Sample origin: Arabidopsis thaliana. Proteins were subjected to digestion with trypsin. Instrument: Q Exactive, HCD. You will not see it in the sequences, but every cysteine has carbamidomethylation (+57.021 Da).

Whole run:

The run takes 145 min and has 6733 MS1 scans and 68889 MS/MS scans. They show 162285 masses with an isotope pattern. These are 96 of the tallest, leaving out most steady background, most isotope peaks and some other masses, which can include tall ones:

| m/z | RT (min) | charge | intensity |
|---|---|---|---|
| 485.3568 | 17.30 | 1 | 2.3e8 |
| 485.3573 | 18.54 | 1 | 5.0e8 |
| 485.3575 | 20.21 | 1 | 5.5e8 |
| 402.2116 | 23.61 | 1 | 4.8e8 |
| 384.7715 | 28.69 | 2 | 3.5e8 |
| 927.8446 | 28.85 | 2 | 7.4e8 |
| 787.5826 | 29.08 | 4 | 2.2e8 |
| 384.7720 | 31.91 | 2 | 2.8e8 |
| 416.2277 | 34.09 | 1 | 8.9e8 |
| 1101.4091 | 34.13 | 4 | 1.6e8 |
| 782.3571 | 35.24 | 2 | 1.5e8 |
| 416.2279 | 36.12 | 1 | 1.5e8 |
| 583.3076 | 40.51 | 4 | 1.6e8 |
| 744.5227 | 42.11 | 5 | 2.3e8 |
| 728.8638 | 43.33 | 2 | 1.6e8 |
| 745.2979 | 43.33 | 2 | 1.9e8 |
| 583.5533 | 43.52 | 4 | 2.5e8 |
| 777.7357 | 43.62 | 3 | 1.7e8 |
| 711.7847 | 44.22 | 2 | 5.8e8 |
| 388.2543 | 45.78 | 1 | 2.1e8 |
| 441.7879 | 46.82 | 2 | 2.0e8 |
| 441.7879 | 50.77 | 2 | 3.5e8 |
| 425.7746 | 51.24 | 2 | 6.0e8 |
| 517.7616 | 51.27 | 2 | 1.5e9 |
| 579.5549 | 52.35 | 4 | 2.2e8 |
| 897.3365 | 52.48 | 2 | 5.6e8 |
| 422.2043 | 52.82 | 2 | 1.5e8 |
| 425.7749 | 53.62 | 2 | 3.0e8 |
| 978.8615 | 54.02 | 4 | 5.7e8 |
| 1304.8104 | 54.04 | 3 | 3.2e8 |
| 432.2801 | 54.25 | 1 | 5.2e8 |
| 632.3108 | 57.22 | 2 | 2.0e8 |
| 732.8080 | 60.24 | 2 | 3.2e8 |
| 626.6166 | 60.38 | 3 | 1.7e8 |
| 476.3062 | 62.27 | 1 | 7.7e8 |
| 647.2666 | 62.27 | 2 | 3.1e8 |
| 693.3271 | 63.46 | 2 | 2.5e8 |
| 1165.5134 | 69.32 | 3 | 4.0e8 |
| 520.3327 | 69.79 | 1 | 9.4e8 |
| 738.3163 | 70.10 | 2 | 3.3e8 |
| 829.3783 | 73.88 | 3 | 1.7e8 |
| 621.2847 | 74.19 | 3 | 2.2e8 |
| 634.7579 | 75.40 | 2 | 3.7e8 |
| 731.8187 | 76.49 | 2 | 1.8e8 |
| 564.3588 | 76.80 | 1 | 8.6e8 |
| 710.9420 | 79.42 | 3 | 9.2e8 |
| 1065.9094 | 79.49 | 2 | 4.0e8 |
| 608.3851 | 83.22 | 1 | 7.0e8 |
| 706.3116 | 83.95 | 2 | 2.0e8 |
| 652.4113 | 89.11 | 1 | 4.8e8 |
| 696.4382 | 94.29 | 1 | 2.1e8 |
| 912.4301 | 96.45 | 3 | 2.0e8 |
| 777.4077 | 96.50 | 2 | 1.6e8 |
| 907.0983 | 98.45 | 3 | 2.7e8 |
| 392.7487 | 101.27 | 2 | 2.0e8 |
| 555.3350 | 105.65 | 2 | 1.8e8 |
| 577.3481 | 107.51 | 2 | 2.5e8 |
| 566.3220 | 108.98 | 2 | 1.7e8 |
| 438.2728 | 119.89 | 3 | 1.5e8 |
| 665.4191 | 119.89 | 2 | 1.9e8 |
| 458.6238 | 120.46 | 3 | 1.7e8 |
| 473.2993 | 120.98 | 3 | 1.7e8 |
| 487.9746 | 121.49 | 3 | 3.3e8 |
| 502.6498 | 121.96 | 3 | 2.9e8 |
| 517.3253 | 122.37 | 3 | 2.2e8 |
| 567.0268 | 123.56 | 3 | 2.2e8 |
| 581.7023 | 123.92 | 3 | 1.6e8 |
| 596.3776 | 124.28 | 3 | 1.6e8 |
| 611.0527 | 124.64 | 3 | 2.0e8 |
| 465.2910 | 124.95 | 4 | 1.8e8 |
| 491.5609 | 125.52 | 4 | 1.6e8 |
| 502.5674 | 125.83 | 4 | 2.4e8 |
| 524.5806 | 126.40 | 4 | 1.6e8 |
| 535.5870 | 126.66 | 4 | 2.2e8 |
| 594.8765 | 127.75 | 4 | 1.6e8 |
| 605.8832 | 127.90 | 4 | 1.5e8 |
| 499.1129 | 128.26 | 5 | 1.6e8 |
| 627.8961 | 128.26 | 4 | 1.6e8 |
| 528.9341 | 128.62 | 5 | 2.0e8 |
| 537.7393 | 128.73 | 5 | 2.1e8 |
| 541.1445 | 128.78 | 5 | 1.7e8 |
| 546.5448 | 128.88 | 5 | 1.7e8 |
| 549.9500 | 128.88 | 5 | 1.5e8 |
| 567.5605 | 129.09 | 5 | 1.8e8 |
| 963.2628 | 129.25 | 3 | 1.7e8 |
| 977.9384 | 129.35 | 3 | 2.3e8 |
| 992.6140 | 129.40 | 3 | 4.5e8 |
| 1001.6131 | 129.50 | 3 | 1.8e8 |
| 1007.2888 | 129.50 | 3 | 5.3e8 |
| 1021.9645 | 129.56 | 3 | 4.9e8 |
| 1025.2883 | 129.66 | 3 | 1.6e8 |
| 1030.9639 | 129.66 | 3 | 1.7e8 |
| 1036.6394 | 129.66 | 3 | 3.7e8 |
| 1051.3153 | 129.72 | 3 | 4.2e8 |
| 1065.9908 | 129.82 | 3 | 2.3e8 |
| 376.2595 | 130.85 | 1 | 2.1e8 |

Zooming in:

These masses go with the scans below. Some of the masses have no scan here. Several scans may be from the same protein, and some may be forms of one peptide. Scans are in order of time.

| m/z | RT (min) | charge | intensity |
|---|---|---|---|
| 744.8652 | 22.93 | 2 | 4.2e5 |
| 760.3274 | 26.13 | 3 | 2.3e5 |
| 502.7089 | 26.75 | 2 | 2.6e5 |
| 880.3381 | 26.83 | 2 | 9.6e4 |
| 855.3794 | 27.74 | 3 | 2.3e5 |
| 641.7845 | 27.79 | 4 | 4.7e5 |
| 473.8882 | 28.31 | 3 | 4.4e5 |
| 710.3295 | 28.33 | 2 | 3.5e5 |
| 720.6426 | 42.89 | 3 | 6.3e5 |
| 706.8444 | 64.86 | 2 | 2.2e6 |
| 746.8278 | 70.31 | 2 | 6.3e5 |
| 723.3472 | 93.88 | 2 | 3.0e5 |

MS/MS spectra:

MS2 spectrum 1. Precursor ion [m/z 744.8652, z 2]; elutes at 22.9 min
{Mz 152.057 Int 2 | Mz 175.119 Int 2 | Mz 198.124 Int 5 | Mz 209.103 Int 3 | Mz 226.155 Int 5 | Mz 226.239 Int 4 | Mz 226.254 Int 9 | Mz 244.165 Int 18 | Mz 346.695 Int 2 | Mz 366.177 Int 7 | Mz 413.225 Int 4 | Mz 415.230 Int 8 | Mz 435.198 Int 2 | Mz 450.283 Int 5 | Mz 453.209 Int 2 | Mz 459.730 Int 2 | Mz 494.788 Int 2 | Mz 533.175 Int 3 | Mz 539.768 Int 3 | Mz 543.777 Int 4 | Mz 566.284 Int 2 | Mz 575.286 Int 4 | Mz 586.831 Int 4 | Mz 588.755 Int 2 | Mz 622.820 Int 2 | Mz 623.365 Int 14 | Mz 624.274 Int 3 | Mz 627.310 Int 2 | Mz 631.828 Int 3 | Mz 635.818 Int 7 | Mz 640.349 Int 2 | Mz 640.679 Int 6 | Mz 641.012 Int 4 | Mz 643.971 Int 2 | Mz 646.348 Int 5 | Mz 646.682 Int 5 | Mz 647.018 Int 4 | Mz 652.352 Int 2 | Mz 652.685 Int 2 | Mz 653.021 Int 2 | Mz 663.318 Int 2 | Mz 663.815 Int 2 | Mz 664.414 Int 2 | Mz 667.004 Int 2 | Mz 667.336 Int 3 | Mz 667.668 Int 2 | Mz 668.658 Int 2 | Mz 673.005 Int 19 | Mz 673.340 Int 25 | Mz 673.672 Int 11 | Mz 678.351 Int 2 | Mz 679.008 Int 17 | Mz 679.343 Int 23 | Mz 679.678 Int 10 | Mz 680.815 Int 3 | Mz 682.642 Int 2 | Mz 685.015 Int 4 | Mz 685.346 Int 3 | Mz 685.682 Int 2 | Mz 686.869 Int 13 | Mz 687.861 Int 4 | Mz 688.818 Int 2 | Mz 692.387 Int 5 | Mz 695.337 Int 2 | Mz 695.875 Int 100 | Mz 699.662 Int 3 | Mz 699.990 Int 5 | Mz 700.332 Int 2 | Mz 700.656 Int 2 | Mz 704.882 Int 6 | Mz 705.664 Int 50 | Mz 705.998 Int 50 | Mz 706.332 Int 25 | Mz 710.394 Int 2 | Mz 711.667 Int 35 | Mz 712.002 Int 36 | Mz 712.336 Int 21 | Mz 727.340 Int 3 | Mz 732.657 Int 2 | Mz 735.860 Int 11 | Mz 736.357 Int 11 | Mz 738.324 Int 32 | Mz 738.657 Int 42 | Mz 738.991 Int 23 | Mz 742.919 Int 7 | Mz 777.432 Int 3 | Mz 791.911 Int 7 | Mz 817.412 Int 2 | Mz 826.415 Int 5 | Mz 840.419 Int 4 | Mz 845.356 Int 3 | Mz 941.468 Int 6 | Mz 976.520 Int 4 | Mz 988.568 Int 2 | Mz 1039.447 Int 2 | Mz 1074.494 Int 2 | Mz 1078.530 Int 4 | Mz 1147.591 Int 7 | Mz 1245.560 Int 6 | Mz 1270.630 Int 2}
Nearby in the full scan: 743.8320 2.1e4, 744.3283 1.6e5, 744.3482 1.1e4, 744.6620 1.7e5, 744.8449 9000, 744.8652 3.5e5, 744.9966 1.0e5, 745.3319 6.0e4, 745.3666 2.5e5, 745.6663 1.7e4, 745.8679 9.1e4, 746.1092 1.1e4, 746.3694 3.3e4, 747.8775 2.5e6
Rank 1: KLAHTLS[Phospho]QDGNPK (95%)
Peak annotations: 244.17 (y2); 415.23 (y4); 1039.45 (y9); 588.76 (y10^2); 624.27 (y11^2); 680.82 (y12^2); 450.28 (b4); 664.41 (b6); 1074.49 (b9); 1245.56 (b11); 226.16 (y2-18); 727.34 (y7-98); 840.42 (y8-98); 1078.53 (y10-98); 539.77 (y10-98^2); 575.29 (y11-98^2); 631.83 (y12-98^2); 941.47 (b8-18); 976.52 (b9-98); 1147.59 (b11-98); 622.82 (b12-98^2); 695.88 (prec-98^2); 735.86 (prec-18^2); 736.36 (prec-17^2)

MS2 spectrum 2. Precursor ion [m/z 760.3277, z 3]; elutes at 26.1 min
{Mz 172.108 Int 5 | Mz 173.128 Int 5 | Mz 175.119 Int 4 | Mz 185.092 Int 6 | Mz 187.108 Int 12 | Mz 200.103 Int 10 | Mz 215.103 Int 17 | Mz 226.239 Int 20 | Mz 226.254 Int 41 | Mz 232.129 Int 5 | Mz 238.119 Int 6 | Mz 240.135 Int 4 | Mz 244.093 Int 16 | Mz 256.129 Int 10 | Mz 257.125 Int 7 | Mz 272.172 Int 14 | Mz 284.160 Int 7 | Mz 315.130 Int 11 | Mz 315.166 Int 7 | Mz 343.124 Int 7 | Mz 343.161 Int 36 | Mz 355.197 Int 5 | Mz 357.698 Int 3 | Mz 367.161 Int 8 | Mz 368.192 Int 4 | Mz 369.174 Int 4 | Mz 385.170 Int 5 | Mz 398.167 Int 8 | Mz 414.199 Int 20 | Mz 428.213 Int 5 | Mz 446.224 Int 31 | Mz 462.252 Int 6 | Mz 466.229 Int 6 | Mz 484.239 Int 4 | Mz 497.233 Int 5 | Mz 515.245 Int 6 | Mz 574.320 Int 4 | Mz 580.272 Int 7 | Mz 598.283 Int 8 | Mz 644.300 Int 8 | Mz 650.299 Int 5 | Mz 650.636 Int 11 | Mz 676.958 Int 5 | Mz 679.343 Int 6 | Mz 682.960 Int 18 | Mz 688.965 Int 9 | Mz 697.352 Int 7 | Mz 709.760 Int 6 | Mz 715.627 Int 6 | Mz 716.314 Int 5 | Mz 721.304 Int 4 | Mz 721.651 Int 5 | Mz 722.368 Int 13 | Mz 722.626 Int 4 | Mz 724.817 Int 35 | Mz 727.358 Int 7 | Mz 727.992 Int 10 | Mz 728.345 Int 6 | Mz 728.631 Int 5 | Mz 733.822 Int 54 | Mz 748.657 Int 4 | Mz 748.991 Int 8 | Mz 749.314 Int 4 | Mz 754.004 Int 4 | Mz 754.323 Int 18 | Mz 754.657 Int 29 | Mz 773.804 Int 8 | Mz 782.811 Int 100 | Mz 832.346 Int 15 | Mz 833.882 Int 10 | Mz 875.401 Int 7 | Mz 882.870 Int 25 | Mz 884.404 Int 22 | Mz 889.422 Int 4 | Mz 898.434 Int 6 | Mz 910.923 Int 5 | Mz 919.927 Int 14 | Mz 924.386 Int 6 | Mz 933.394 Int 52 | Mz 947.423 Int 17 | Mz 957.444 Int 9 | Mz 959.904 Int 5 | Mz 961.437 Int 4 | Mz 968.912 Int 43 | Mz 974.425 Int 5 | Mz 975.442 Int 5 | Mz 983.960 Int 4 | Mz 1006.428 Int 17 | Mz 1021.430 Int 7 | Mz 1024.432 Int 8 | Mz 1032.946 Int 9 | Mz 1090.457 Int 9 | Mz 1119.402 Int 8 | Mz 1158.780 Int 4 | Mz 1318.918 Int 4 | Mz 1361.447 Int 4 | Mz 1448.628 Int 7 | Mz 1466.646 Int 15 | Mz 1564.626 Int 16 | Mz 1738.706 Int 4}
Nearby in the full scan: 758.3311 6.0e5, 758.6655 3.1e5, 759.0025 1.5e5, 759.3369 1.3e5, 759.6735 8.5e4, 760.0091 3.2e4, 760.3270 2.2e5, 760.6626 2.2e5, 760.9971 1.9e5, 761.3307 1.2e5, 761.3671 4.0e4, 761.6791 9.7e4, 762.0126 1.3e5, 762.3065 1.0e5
Rank 1: VDQATTVPEDES[Phospho]SEHKPSDK (45%); else VDQATTVPEDESS[Phospho]EHKPSDK (45%)
The fragments leave the site open.
Peak annotations (top candidate): 446.22 (y4); 574.32 (y5); 1564.63 (y13); 782.81 (y13^2); 832.35 (y14^2); 882.87 (y15^2); 933.39 (y16^2); 968.91 (y17^2); 1032.95 (y18^2); 688.97 (y18^3); 1090.46 (y19^2); 215.10 (b2); 343.16 (b3); 414.20 (b4); 515.25 (b5); 428.21 (y4-18); 1466.65 (y13-98); 733.82 (y13-98^2); 773.80 (y13-18^2); 833.88 (y15-98^2); 884.40 (y16-98^2); 924.39 (y16-18^2); 919.93 (y17-98^2); 959.90 (y17-18^2); 983.96 (y18-98^2); 1024.43 (y18-17^2); 497.23 (b5-18); 598.28 (b6-18); 697.35 (b7-18); 187.11 (a2); 315.17 (a3); 754.32 (prec-18^3); 754.66 (prec-17^3); 172.11 (internal-QA-28); 185.09 (internal-PS); 200.10 (internal-QA); 244.09 (internal-DQ); 315.13 (internal-DQA)

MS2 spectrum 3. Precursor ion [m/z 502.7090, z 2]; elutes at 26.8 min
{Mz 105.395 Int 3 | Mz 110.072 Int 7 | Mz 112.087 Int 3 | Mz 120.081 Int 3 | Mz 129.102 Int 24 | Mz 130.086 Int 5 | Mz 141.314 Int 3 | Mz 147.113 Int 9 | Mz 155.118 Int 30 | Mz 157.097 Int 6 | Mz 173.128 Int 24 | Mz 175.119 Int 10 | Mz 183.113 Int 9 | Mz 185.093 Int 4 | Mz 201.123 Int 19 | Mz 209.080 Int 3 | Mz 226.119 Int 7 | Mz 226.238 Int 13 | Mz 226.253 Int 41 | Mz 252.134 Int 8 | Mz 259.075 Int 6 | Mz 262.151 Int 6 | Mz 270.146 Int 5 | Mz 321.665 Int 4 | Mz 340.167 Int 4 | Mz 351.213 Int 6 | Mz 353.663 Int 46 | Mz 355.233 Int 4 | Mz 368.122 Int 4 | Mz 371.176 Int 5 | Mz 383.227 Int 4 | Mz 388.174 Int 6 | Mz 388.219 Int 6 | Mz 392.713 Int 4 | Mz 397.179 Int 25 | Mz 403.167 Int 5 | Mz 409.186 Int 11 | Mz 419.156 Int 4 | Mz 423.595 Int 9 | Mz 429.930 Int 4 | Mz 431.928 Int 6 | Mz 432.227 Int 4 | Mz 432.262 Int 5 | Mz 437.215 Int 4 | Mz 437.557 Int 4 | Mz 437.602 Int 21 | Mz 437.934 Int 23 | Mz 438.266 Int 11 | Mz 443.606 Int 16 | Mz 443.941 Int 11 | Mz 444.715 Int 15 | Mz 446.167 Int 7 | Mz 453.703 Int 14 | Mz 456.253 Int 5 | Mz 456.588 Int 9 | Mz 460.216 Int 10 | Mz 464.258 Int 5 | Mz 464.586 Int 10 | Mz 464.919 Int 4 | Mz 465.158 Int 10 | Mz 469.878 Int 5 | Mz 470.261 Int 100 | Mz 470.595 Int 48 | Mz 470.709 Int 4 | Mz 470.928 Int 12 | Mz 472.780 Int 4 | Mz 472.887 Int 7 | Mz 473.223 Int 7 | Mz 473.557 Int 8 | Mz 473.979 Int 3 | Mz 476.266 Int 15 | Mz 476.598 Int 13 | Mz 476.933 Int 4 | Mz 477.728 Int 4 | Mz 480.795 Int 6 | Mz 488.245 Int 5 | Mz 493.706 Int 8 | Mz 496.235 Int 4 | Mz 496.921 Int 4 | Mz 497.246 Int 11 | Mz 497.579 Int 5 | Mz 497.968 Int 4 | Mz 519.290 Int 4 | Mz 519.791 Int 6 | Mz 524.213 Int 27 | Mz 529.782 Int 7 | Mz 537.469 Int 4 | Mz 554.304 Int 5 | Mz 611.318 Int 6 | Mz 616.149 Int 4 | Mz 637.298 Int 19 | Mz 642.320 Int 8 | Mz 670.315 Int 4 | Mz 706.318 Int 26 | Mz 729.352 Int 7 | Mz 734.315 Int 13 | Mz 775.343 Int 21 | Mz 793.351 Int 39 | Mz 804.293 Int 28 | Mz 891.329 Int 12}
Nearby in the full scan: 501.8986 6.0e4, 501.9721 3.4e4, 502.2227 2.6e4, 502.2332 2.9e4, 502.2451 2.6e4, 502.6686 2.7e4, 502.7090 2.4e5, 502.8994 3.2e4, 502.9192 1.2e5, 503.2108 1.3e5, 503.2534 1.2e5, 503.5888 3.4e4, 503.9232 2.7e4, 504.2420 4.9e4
Rank 1: LSS[Phospho]LDM[Oxidation]SR (99%)
Peak annotations: 175.12 (y1); 262.15 (y2); 409.19 (y3); 524.21 (y4); 637.30 (y5); 804.29 (y6); 891.33 (y7); 446.17 (y7^2); 201.12 (b2); 368.12 (b3); 460.22 (y4-64); 706.32 (y6-98); 353.66 (y6-98^2); 793.35 (y7-98); 397.18 (y7-98^2); 183.11 (b2-18); 270.15 (b3-98); 383.23 (b4-98); 173.13 (a2); 470.71 (prec-64^2); 493.71 (prec-18^2); 112.09 (Imm-R-17)

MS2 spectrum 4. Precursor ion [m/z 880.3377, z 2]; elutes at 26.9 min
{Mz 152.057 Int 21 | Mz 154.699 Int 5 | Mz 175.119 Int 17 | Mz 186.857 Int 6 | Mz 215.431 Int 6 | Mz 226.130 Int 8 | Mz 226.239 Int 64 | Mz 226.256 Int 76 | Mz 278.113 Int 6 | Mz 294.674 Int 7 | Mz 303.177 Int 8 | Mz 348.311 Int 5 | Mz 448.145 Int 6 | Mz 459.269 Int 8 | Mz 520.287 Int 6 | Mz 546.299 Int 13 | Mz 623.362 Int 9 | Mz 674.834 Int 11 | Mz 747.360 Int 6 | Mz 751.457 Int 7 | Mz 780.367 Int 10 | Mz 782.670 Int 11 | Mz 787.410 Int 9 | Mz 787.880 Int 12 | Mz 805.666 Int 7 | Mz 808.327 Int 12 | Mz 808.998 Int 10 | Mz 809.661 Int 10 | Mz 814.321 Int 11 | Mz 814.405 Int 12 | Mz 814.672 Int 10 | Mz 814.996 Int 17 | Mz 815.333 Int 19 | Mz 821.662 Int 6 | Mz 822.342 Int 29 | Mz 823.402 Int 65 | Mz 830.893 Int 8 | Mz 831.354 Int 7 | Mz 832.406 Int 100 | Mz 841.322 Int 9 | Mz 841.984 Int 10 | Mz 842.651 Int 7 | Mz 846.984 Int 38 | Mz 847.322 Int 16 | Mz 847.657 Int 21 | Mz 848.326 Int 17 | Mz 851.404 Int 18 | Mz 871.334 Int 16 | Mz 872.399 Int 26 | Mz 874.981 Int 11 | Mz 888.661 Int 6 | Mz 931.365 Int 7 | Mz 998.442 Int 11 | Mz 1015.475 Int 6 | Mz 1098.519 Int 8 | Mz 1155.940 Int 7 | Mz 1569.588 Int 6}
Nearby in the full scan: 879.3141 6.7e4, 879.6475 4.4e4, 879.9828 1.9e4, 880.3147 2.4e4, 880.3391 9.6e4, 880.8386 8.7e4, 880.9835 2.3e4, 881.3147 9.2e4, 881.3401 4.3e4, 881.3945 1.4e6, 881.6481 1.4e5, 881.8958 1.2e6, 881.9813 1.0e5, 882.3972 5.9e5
Rank 1: QDSS[Phospho]TYM[Oxidation]ASM[Oxidation]SGVQR (45%); else QDSST[Phospho]YM[Oxidation]ASM[Oxidation]SGVQR (20%); else QDS[Phospho]STYM[Oxidation]ASM[Oxidation]SGVQR (15%); else QDSSTY[Phospho]M[Oxidation]ASM[Oxidation]SGVQR (5%)
The fragments leave the site open.
Peak annotations (top candidate): 175.12 (y1); 303.18 (y2); 459.27 (y4); 546.30 (y5); 780.37 (y7); 851.40 (y8); 998.44 (y9); 787.41 (y8-64); 831.35 (prec-98^2); 871.33 (prec-18^2)

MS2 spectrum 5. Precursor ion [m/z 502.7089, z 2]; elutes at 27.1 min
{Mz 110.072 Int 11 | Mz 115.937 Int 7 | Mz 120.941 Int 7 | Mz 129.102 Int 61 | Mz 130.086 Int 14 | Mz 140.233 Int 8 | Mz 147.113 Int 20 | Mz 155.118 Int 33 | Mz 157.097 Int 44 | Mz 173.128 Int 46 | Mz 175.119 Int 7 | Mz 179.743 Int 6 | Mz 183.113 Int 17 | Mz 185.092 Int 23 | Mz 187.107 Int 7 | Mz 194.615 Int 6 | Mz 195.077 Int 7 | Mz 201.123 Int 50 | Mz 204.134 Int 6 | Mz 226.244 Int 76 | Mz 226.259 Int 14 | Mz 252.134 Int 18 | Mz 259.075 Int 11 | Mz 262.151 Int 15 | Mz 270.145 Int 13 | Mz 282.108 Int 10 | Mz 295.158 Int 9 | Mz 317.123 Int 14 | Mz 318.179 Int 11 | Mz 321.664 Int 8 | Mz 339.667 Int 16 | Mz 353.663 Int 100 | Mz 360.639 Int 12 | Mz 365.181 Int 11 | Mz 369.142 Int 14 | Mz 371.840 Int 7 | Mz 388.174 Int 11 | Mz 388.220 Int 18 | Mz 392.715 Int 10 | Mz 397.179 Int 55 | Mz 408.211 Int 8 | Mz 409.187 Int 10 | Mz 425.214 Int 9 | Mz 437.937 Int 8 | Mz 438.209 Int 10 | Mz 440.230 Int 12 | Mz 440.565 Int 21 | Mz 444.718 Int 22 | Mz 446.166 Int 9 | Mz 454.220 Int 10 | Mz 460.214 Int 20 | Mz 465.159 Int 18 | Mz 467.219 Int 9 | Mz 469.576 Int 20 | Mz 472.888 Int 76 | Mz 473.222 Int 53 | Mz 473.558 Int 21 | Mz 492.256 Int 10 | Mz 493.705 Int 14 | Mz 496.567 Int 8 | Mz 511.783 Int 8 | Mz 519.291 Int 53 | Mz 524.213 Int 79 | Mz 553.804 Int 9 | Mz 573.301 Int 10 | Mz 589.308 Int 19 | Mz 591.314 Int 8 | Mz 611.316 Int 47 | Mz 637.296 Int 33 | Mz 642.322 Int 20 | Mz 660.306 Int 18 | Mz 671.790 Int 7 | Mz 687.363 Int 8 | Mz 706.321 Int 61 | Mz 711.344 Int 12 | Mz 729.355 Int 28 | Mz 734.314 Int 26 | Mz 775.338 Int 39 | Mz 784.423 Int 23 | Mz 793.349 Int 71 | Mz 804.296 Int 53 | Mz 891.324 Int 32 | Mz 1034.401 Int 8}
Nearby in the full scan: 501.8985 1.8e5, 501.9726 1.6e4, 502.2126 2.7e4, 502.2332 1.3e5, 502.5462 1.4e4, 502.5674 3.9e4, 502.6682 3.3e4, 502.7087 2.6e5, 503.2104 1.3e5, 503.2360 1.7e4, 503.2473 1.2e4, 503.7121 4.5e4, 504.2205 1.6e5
Same precursor as scan 3 and at about the same time. The peaks in common include scan 3's y1, y2, y3, y4, y5, y6, y7 and y7^2.
Rank 1: LSS[Phospho]LDM[Oxidation]SR (99%)
Peak annotations: 175.12 (y1); 262.15 (y2); 409.19 (y3); 524.21 (y4); 637.30 (y5); 804.30 (y6); 891.32 (y7); 446.17 (y7^2); 201.12 (b2); 460.21 (y4-64); 573.30 (y5-64); 706.32 (y6-98); 353.66 (y6-98^2); 793.35 (y7-98); 397.18 (y7-98^2); 183.11 (b2-18); 270.15 (b3-98); 173.13 (a2); 493.71 (prec-18^2)

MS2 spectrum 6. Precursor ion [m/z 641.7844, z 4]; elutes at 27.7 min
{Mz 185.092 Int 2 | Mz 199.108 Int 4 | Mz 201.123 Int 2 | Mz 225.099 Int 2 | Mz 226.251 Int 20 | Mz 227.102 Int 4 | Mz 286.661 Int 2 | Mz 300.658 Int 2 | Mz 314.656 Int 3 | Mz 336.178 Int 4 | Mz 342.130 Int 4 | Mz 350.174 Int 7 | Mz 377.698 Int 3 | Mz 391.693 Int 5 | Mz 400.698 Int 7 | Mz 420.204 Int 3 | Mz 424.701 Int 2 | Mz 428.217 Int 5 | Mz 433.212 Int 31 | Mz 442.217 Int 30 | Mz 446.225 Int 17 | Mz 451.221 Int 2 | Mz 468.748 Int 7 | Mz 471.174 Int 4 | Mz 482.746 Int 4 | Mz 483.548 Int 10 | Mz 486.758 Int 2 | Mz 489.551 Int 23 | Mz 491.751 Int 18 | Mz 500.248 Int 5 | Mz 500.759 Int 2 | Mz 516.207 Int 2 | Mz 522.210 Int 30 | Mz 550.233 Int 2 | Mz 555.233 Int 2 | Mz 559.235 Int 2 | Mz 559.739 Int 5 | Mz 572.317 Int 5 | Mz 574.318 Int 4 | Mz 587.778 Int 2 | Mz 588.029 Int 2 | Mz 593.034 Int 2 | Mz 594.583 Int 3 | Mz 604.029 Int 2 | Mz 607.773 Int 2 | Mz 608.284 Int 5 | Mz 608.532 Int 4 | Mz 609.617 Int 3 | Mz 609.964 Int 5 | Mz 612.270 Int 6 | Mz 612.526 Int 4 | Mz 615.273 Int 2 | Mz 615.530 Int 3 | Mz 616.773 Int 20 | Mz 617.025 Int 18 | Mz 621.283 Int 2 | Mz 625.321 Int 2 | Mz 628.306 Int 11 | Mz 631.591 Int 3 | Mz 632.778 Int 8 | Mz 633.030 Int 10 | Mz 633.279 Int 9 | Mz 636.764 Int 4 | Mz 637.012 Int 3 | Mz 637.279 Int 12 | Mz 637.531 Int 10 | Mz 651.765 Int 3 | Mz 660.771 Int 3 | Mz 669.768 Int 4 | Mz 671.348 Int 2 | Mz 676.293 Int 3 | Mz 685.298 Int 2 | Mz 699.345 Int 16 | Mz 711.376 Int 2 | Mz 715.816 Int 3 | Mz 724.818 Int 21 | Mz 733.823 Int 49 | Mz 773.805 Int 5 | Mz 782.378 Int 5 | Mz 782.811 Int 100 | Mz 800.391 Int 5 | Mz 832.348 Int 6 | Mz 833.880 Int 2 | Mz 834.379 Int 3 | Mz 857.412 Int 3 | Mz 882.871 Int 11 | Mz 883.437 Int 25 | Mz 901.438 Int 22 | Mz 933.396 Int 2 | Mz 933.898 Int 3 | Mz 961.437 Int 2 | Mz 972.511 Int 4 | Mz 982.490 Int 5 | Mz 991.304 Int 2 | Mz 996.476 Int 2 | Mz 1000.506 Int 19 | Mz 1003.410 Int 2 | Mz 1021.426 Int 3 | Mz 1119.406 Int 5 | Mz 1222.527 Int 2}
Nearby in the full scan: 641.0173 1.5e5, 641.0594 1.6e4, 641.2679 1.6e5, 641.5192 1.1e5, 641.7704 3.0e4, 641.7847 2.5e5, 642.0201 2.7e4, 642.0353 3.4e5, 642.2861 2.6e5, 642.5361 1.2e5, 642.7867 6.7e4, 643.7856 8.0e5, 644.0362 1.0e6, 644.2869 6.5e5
Rank 1: ERVDQATTVPEDESS[Phospho]EHKPSDK (55%); else ERVDQATTVPEDES[Phospho]SEHKPSDK (45%)
The fragments leave the site open.
Peak annotations (top candidate): 446.23 (y4); 574.32 (y5); 711.38 (y6); 669.77 (y11^2); 782.81 (y13^2); 522.21 (y13^3); 832.35 (y14^2); 555.23 (y14^3); 882.87 (y15^2); 933.40 (y16^2); 500.25 (b4); 628.31 (b5); 314.66 (b5^2); 699.35 (b6); 350.17 (b6^2); 800.39 (b7); 400.70 (b7^2); 901.44 (b8); 451.22 (b8^2); 1000.51 (b9); 500.76 (b9^2); 428.22 (y4-18); 996.48 (y9-98); 685.30 (y12-98^2); 733.82 (y13-98^2); 773.81 (y13-18^2); 833.88 (y15-98^2); 782.38 (b7-18); 391.69 (b7-18^2); 883.44 (b8-18); 442.22 (b8-18^2); 982.49 (b9-18); 491.75 (b9-18^2); 671.35 (a6); 972.51 (a9); 637.28 (prec-18^4); 637.53 (prec-17^4); 185.09 (internal-PS); 199.11 (internal-PE-28); 201.12 (internal-TV); 227.10 (internal-PE); 342.13 (internal-PED); 471.17 (internal-PEDE); 834.38 (y15-98^2 13C); 933.90 (y16^2 13C)

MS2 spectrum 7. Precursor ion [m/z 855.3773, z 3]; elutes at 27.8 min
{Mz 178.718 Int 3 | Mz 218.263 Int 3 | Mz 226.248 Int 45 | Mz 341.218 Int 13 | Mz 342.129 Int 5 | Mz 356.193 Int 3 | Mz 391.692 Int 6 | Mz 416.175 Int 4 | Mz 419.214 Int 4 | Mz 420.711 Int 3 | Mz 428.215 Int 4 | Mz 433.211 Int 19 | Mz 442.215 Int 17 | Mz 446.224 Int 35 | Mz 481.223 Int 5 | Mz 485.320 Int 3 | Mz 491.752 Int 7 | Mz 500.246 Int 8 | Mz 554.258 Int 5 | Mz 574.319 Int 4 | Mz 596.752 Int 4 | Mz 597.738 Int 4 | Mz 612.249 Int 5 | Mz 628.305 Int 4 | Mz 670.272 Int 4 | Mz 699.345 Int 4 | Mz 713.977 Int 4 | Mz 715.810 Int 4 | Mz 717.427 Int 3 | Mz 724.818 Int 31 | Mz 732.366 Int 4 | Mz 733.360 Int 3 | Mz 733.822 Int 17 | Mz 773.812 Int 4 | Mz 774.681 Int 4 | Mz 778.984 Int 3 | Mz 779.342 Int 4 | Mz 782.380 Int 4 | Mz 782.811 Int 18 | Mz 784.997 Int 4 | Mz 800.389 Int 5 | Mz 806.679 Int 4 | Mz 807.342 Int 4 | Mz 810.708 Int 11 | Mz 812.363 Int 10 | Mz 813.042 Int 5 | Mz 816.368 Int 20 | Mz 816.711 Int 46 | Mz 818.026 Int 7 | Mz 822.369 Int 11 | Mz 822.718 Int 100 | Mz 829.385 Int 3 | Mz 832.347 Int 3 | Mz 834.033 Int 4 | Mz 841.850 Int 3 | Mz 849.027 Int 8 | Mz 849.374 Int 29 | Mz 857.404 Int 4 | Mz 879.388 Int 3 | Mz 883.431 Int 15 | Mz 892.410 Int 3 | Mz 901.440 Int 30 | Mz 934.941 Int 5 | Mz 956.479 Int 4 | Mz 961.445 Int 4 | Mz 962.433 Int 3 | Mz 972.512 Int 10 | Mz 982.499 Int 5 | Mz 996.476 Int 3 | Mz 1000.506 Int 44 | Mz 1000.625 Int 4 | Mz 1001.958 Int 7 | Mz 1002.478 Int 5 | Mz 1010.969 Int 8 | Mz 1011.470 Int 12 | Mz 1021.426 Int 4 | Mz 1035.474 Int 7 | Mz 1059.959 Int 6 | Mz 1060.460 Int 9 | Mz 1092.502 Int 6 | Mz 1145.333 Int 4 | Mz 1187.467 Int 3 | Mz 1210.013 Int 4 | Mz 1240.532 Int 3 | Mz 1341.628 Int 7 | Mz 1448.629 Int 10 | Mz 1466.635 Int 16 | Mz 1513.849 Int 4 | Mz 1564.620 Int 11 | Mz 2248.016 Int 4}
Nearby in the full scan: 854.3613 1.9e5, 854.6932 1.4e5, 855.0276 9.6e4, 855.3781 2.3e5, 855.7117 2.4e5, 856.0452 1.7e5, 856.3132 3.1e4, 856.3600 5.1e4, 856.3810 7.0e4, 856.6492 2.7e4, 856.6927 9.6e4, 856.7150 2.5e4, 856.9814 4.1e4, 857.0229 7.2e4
Rank 1: ERVDQATTVPEDES[Phospho]SEHKPSDK (55%); else ERVDQATTVPEDESS[Phospho]EHKPSDK (45%)
The fragments leave the site open.
Peak annotations (top candidate): 446.22 (y4); 574.32 (y5); 356.19 (y6^2); 420.71 (y7^2); 612.25 (y10^2); 1564.62 (y13); 782.81 (y13^2); 832.35 (y14^2); 812.36 (y21^3); 500.25 (b4); 628.31 (b5); 699.35 (b6); 800.39 (b7); 901.44 (b8); 1000.51 (b9); 1341.63 (b12); 1059.96 (b18^2); 428.22 (y4-18); 996.48 (y9-98); 1466.64 (y13-98); 733.82 (y13-98^2); 773.81 (y13-18^2); 782.38 (b7-18); 391.69 (b7-18^2); 883.43 (b8-18); 442.22 (b8-18^2); 982.50 (b9-18); 491.75 (b9-18^2); 1010.97 (b18-98^2); 972.51 (a9); 822.72 (prec-98^3); 849.37 (prec-18^3); 342.13 (internal-PED); 416.18 (internal-DQAT); 1011.47 (b18-98^2 13C); 1060.46 (b18^2 13C)

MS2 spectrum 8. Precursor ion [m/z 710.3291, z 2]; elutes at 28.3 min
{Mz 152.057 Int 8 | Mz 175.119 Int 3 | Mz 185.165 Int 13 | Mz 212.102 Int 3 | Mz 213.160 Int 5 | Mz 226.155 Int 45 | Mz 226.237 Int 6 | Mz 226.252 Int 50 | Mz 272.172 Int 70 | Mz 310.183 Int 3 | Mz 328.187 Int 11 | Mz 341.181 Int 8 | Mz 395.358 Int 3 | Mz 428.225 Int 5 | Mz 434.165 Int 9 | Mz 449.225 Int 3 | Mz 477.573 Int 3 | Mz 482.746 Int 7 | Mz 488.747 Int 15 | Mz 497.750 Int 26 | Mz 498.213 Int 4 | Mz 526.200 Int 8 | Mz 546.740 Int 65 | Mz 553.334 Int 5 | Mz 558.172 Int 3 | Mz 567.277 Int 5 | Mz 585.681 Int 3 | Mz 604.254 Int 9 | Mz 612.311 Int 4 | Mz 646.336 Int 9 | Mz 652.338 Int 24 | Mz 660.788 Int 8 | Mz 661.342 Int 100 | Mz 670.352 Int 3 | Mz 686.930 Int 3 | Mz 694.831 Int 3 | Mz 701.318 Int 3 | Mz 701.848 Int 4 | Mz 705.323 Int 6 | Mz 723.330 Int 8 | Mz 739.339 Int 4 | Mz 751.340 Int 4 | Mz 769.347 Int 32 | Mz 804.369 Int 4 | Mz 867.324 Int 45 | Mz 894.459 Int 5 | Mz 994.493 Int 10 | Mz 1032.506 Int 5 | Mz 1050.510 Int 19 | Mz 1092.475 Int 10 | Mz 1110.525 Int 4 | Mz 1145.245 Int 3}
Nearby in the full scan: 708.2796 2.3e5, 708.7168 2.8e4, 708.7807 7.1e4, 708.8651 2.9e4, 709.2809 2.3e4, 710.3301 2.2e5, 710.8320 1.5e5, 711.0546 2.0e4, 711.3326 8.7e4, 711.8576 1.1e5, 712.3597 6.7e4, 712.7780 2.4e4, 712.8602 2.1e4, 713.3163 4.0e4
Rank 1: VLDPKPEDSS[Phospho]PR (95%)
Peak annotations: 175.12 (y1); 272.17 (y2); 526.20 (y4); 867.32 (y7); 434.17 (y7^2); 498.21 (y8^2); 1092.48 (y9); 546.74 (y9^2); 604.25 (y10^2); 213.16 (b2); 328.19 (b3); 553.33 (b5); 894.46 (b8); 428.23 (y4-98); 769.35 (y7-98); 449.23 (y8-98^2); 994.49 (y9-98); 497.75 (y9-98^2); 1050.51 (b10-98); 185.17 (a2); 661.34 (prec-98^2); 701.32 (prec-18^2); 226.16 (internal-PK); 341.18 (internal-DPK); 567.28 (internal-PKPED)

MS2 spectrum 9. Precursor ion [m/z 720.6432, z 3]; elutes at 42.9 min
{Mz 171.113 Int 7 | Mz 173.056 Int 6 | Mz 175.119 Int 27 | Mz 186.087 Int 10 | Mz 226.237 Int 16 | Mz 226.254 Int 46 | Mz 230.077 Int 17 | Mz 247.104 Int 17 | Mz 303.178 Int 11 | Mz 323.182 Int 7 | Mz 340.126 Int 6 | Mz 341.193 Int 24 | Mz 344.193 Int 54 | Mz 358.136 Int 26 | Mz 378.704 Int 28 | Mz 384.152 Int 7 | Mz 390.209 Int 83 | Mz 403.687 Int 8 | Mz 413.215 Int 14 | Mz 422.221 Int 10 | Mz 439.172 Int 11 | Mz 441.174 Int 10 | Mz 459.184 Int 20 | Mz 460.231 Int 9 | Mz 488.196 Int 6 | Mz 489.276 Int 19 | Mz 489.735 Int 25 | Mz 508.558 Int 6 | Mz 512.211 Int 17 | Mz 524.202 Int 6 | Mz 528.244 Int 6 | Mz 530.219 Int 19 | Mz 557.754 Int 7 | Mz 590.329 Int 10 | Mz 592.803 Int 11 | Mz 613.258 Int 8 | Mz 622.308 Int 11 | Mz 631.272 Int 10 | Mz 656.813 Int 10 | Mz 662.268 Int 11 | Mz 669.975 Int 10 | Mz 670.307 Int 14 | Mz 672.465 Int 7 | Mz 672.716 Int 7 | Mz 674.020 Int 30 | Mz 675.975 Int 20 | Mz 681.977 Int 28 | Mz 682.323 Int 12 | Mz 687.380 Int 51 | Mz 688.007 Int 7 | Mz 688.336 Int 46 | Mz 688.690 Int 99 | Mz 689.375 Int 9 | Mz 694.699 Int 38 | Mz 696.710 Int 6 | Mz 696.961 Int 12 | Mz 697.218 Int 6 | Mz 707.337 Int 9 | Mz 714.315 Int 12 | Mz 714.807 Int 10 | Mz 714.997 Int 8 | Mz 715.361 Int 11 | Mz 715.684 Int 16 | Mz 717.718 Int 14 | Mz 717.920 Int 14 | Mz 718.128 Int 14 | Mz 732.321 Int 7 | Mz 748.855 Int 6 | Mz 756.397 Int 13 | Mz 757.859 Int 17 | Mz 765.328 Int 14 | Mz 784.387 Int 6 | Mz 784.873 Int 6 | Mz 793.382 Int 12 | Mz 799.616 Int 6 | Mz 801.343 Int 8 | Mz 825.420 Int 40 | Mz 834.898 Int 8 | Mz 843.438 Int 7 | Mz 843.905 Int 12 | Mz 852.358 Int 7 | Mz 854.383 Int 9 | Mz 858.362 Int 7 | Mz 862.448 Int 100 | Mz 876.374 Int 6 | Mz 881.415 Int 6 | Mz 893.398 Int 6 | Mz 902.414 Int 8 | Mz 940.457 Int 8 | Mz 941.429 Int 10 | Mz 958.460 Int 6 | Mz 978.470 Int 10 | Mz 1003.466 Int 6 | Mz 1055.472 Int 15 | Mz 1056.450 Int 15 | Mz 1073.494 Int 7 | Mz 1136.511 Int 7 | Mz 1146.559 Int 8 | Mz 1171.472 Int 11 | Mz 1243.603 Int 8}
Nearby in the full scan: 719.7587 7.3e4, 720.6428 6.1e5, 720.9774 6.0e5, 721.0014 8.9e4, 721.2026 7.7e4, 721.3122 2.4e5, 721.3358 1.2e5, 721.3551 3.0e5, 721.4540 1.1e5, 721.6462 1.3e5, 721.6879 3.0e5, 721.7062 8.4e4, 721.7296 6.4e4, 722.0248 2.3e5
Rank 1: DGGQTATTSGLDDSS[Phospho]PTVSQR (99%)
Peak annotations: 175.12 (y1); 303.18 (y2); 390.21 (y3); 489.28 (y4); 590.33 (y5); 687.38 (y6); 344.19 (y6^2); 854.38 (y7); 1056.45 (y9); 1171.47 (y10); 714.81 (y13^2); 765.33 (y14^2); 173.06 (b2); 230.08 (b3); 358.14 (b4); 459.18 (b5); 530.22 (b6); 631.27 (b7); 732.32 (b8); 876.37 (b10); 756.40 (y7-98); 378.70 (y7-98^2); 843.44 (y8-98); 422.22 (y8-98^2); 958.46 (y9-98); 1073.49 (y10-98); 1243.60 (y12-98); 622.31 (y12-98^2); 893.40 (y17-17^2); 340.13 (b4-18); 441.17 (b5-18); 512.21 (b6-18); 613.26 (b7-18); 714.32 (b8-18); 801.34 (b9-18); 858.36 (b10-18)

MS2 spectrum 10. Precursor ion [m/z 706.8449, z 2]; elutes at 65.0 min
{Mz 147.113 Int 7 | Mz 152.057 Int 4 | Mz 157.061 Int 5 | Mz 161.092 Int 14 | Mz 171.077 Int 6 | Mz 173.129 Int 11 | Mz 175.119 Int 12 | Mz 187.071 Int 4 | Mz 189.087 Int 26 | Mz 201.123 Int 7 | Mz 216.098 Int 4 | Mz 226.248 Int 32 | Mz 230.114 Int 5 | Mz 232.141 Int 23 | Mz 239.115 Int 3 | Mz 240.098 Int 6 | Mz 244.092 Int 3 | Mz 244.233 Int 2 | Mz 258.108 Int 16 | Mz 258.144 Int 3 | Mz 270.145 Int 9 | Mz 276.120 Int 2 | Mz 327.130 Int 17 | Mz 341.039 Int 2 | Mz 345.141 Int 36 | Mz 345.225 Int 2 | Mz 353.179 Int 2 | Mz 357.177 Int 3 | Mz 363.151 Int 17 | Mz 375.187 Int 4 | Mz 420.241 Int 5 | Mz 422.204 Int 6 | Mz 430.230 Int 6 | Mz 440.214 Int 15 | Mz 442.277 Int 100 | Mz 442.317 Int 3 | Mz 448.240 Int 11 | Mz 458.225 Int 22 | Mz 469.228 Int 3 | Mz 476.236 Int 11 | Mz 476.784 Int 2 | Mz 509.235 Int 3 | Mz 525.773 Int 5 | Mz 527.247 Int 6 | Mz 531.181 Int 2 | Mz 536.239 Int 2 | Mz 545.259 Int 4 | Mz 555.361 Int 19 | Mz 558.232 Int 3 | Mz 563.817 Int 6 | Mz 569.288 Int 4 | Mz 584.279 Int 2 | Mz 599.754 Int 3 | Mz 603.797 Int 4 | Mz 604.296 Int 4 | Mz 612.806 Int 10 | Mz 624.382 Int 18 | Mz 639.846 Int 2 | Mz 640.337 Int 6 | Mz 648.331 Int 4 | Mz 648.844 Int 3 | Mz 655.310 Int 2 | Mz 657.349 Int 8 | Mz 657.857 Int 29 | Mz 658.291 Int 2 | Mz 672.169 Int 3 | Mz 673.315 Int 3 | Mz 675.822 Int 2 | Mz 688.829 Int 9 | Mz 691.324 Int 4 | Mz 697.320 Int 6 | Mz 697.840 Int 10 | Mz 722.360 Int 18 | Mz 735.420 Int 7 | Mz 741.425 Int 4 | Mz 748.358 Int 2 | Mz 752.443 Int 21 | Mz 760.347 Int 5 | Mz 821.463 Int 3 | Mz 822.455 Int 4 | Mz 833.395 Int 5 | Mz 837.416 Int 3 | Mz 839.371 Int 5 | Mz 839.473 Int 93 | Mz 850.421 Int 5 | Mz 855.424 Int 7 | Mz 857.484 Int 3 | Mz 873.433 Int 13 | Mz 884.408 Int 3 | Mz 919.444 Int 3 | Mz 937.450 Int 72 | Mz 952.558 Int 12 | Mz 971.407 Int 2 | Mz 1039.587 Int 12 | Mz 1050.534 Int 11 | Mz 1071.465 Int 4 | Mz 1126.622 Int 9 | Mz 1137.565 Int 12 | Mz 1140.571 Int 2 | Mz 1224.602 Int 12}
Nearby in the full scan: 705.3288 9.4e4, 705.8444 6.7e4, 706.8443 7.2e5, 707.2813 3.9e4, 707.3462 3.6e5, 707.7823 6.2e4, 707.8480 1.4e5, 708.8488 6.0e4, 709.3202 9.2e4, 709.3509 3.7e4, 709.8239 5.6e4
Rank 1: TSSSISQS[Phospho]LPLGR (99%)
Peak annotations: 175.12 (y1); 232.14 (y2); 345.23 (y3); 442.28 (y4); 555.36 (y5); 722.36 (y6); 850.42 (y7); 937.45 (y8); 469.23 (y8^2); 1050.53 (y9); 525.77 (y9^2); 1137.57 (y10); 569.29 (y10^2); 1224.60 (y11); 612.81 (y11^2); 189.09 (b2); 276.12 (b3); 363.15 (b4); 476.24 (b5); 691.32 (b7); 971.41 (b9); 624.38 (y6-98); 752.44 (y7-98); 833.40 (y7-17); 839.47 (y8-98); 919.44 (y8-18); 420.24 (y8-98^2); 952.56 (y9-98); 476.78 (y9-98^2); 1039.59 (y10-98); 1126.62 (y11-98); 563.82 (y11-98^2); 603.80 (y11-18^2); 604.30 (y11-17^2); 171.08 (b2-18); 258.11 (b3-18); 345.14 (b4-18); 458.23 (b5-18); 545.26 (b6-18); 673.32 (b7-18); 760.35 (b8-98); 873.43 (b9-98); 161.09 (a2); 448.24 (a5); 657.86 (prec-98^2); 697.84 (prec-18^2); 173.13 (internal-SI-28); 201.12 (internal-SI); 216.10 (internal-SQ); 375.19 (internal-SSSI)

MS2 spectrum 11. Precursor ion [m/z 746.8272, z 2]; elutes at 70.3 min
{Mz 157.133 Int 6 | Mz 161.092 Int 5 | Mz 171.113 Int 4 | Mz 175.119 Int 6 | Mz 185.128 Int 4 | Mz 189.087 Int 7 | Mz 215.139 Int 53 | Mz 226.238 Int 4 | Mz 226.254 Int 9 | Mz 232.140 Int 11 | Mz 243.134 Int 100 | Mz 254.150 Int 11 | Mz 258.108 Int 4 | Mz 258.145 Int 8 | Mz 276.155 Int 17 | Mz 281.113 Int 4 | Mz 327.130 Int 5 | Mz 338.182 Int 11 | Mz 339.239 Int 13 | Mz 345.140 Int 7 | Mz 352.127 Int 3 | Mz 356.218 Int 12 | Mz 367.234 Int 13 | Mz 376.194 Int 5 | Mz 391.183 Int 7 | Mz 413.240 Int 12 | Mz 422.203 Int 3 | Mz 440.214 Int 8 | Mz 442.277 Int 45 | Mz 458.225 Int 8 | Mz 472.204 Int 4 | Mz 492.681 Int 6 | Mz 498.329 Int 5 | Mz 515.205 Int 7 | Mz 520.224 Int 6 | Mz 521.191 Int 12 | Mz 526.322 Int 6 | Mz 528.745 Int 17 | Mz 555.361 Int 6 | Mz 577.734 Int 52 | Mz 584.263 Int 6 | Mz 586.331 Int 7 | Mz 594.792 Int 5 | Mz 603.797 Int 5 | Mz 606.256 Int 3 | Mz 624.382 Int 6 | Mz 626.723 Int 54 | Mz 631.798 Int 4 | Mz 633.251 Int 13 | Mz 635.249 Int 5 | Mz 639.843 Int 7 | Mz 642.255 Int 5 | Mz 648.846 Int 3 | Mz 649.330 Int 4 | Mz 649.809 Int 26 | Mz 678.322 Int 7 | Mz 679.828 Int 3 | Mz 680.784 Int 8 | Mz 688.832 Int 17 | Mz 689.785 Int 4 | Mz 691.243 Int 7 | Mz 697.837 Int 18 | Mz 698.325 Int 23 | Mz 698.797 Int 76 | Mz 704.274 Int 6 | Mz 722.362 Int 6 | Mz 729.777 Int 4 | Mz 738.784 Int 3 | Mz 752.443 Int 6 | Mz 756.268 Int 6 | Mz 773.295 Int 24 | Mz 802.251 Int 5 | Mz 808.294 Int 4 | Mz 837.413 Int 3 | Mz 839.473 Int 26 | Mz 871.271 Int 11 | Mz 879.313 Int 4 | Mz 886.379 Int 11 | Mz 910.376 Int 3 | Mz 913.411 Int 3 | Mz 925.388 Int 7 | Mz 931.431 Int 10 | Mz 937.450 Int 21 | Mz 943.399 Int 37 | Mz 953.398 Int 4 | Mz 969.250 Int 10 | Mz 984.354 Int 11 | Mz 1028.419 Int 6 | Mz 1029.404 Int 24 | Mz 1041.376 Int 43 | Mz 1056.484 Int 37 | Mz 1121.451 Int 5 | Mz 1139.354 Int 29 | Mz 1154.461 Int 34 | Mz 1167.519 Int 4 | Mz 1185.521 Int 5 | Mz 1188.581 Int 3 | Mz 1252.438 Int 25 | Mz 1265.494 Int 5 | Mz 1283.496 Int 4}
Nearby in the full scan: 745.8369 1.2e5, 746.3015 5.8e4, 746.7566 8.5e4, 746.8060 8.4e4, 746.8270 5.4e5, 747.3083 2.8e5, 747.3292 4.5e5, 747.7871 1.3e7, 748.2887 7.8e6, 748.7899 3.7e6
Relative to scan 10, the neutral mass is about 79.96 Da heavier. The peaks in common include scan 10's b2, y1, y2, y4, y5, y6 and y8.
Rank 1: TSSS[Phospho]ISQS[Phospho]LPLGR (65%); else TSS[Phospho]SISQS[Phospho]LPLGR (20%)
The fragments leave the site open.
Peak annotations (top candidate): 175.12 (y1); 232.14 (y2); 442.28 (y4); 555.36 (y5); 722.36 (y6); 937.45 (y8); 189.09 (b2); 624.38 (y6-98); 752.44 (y7-98); 839.47 (y8-98); 603.80 (y11-98^2); 258.11 (b3-18); 345.14 (b4-98); 458.23 (b5-98); 953.40 (b9-98); 161.09 (a2); 697.84 (prec-98^2)

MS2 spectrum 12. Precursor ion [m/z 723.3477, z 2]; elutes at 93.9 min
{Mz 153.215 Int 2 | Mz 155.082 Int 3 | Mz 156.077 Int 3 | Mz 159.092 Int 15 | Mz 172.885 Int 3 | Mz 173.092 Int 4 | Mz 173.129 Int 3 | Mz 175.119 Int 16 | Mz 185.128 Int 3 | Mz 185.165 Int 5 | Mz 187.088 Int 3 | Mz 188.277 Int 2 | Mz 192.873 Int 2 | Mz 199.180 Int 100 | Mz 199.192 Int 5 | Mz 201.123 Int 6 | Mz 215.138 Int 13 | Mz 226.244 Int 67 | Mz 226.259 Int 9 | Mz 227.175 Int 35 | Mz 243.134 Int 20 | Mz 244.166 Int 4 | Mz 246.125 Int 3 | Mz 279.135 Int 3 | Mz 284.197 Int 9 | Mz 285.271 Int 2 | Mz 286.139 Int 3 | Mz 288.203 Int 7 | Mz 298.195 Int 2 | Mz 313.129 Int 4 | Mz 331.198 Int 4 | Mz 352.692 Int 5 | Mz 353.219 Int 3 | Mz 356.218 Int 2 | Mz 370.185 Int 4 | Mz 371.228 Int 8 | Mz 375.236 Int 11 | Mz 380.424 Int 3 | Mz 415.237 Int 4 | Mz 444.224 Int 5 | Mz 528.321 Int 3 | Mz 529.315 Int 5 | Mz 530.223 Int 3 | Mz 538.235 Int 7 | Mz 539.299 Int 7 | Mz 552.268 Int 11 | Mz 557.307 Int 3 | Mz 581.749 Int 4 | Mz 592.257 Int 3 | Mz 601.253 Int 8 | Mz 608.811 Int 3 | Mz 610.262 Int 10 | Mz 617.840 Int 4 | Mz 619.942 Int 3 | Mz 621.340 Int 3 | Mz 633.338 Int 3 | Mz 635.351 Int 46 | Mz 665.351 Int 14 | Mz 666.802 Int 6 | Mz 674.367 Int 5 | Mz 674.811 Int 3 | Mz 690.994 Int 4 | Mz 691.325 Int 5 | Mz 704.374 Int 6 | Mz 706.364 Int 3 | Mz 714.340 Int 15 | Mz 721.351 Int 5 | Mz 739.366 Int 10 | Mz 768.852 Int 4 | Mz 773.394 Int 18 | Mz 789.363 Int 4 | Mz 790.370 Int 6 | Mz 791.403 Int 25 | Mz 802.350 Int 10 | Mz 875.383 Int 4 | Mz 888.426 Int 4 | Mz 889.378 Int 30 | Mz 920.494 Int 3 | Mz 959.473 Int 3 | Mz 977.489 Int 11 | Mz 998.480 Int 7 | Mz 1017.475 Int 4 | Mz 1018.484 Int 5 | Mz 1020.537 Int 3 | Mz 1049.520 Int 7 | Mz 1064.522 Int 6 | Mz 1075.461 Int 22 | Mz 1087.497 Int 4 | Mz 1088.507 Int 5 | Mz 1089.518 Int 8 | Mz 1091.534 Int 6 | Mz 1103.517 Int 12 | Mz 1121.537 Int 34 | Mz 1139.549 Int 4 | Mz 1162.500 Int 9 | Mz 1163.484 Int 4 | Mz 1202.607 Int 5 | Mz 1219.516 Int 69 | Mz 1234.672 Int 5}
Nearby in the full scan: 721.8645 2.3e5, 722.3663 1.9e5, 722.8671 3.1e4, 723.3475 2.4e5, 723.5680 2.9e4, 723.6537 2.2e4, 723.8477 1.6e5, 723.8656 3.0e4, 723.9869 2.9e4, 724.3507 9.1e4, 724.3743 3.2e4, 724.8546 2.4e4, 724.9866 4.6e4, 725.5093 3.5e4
Rank 1: LIGSWSS[Phospho]PYSLR (99%)
Peak annotations: 175.12 (y1); 288.20 (y2); 375.24 (y3); 635.35 (y5); 802.35 (y6); 889.38 (y7); 1075.46 (y8); 538.24 (y8^2); 1162.50 (y9); 581.75 (y9^2); 1219.52 (y10); 610.26 (y10^2); 666.80 (y11^2); 227.18 (b2); 284.20 (b3); 371.23 (b4); 557.31 (b5); 704.37 (y6-98); 352.69 (y6-98^2); 791.40 (y7-98); 977.49 (y8-98); 1064.52 (y9-98); 1121.54 (y10-98); 601.25 (y10-18^2); 353.22 (b4-18); 539.30 (b5-18); 199.18 (a2); 529.32 (a5); 714.34 (prec-18^2); 173.13 (internal-SL-28); 201.12 (internal-SL); 444.22 (internal-IGSW); 159.09 (Imm-W)

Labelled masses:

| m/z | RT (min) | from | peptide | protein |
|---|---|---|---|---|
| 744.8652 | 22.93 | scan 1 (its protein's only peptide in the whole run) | KLAHTLS[Phospho]QDGNPK | PEX5 (rests on one peptide) |
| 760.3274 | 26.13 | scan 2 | VDQATTVPEDES[Phospho]SEHKPSDK (site uncertain) | PDIL5-2 |
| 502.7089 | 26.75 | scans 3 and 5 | LSS[Phospho]LDM[Oxidation]SR | Uncharacterized protein T24C20_80 (Q9STR8) |
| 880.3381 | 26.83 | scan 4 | QDSS[Phospho]TYM[Oxidation]ASM[Oxidation]SGVQR (site uncertain) | ATG13A |
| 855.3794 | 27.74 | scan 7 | ERVDQATTVPEDES[Phospho]SEHKPSDK (site uncertain) | PDIL5-2 |
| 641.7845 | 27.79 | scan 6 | ERVDQATTVPEDESS[Phospho]EHKPSDK (site uncertain) | PDIL5-2 |
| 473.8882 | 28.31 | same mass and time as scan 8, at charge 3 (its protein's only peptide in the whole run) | VLDPKPEDSS[Phospho]PR | Calmodulin-binding domain-containing protein (A0A654GE27) (rests on one peptide) |
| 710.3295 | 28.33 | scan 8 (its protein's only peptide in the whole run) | VLDPKPEDSS[Phospho]PR | Calmodulin-binding domain-containing protein (A0A654GE27) (rests on one peptide) |
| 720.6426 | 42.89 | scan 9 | DGGQTATTSGLDDSS[Phospho]PTVSQR | Uncharacterized protein T24C20_80 (Q9STR8) |
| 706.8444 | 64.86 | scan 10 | TSSSISQS[Phospho]LPLGR | ATG13A |
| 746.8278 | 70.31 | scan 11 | TSSS[Phospho]ISQS[Phospho]LPLGR (site uncertain) | ATG13A |
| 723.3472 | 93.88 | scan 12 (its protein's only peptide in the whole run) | LIGSWSS[Phospho]PYSLR | GSTU13 (rests on one peptide) |

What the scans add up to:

- Scans 2, 6 and 7: 2 peptides of Protein disulfide-isomerase 5-2 (PDIL5-2, Q94F09). These scans cover residues 416-437 of its 440 residues.
- Scans 3, 5 and 9: 2 peptides of Uncharacterized protein T24C20_80 (T24C20_80, Q9STR8). These scans cover residues 1127-1134 and 1510-1530 of its 1998 residues.
- Scans 4, 10 and 11: 2 peptides of Autophagy-related protein 13a (ATG13A, Q9SCK0). These scans cover residues 506-518 and 541-555 of its 603 residues.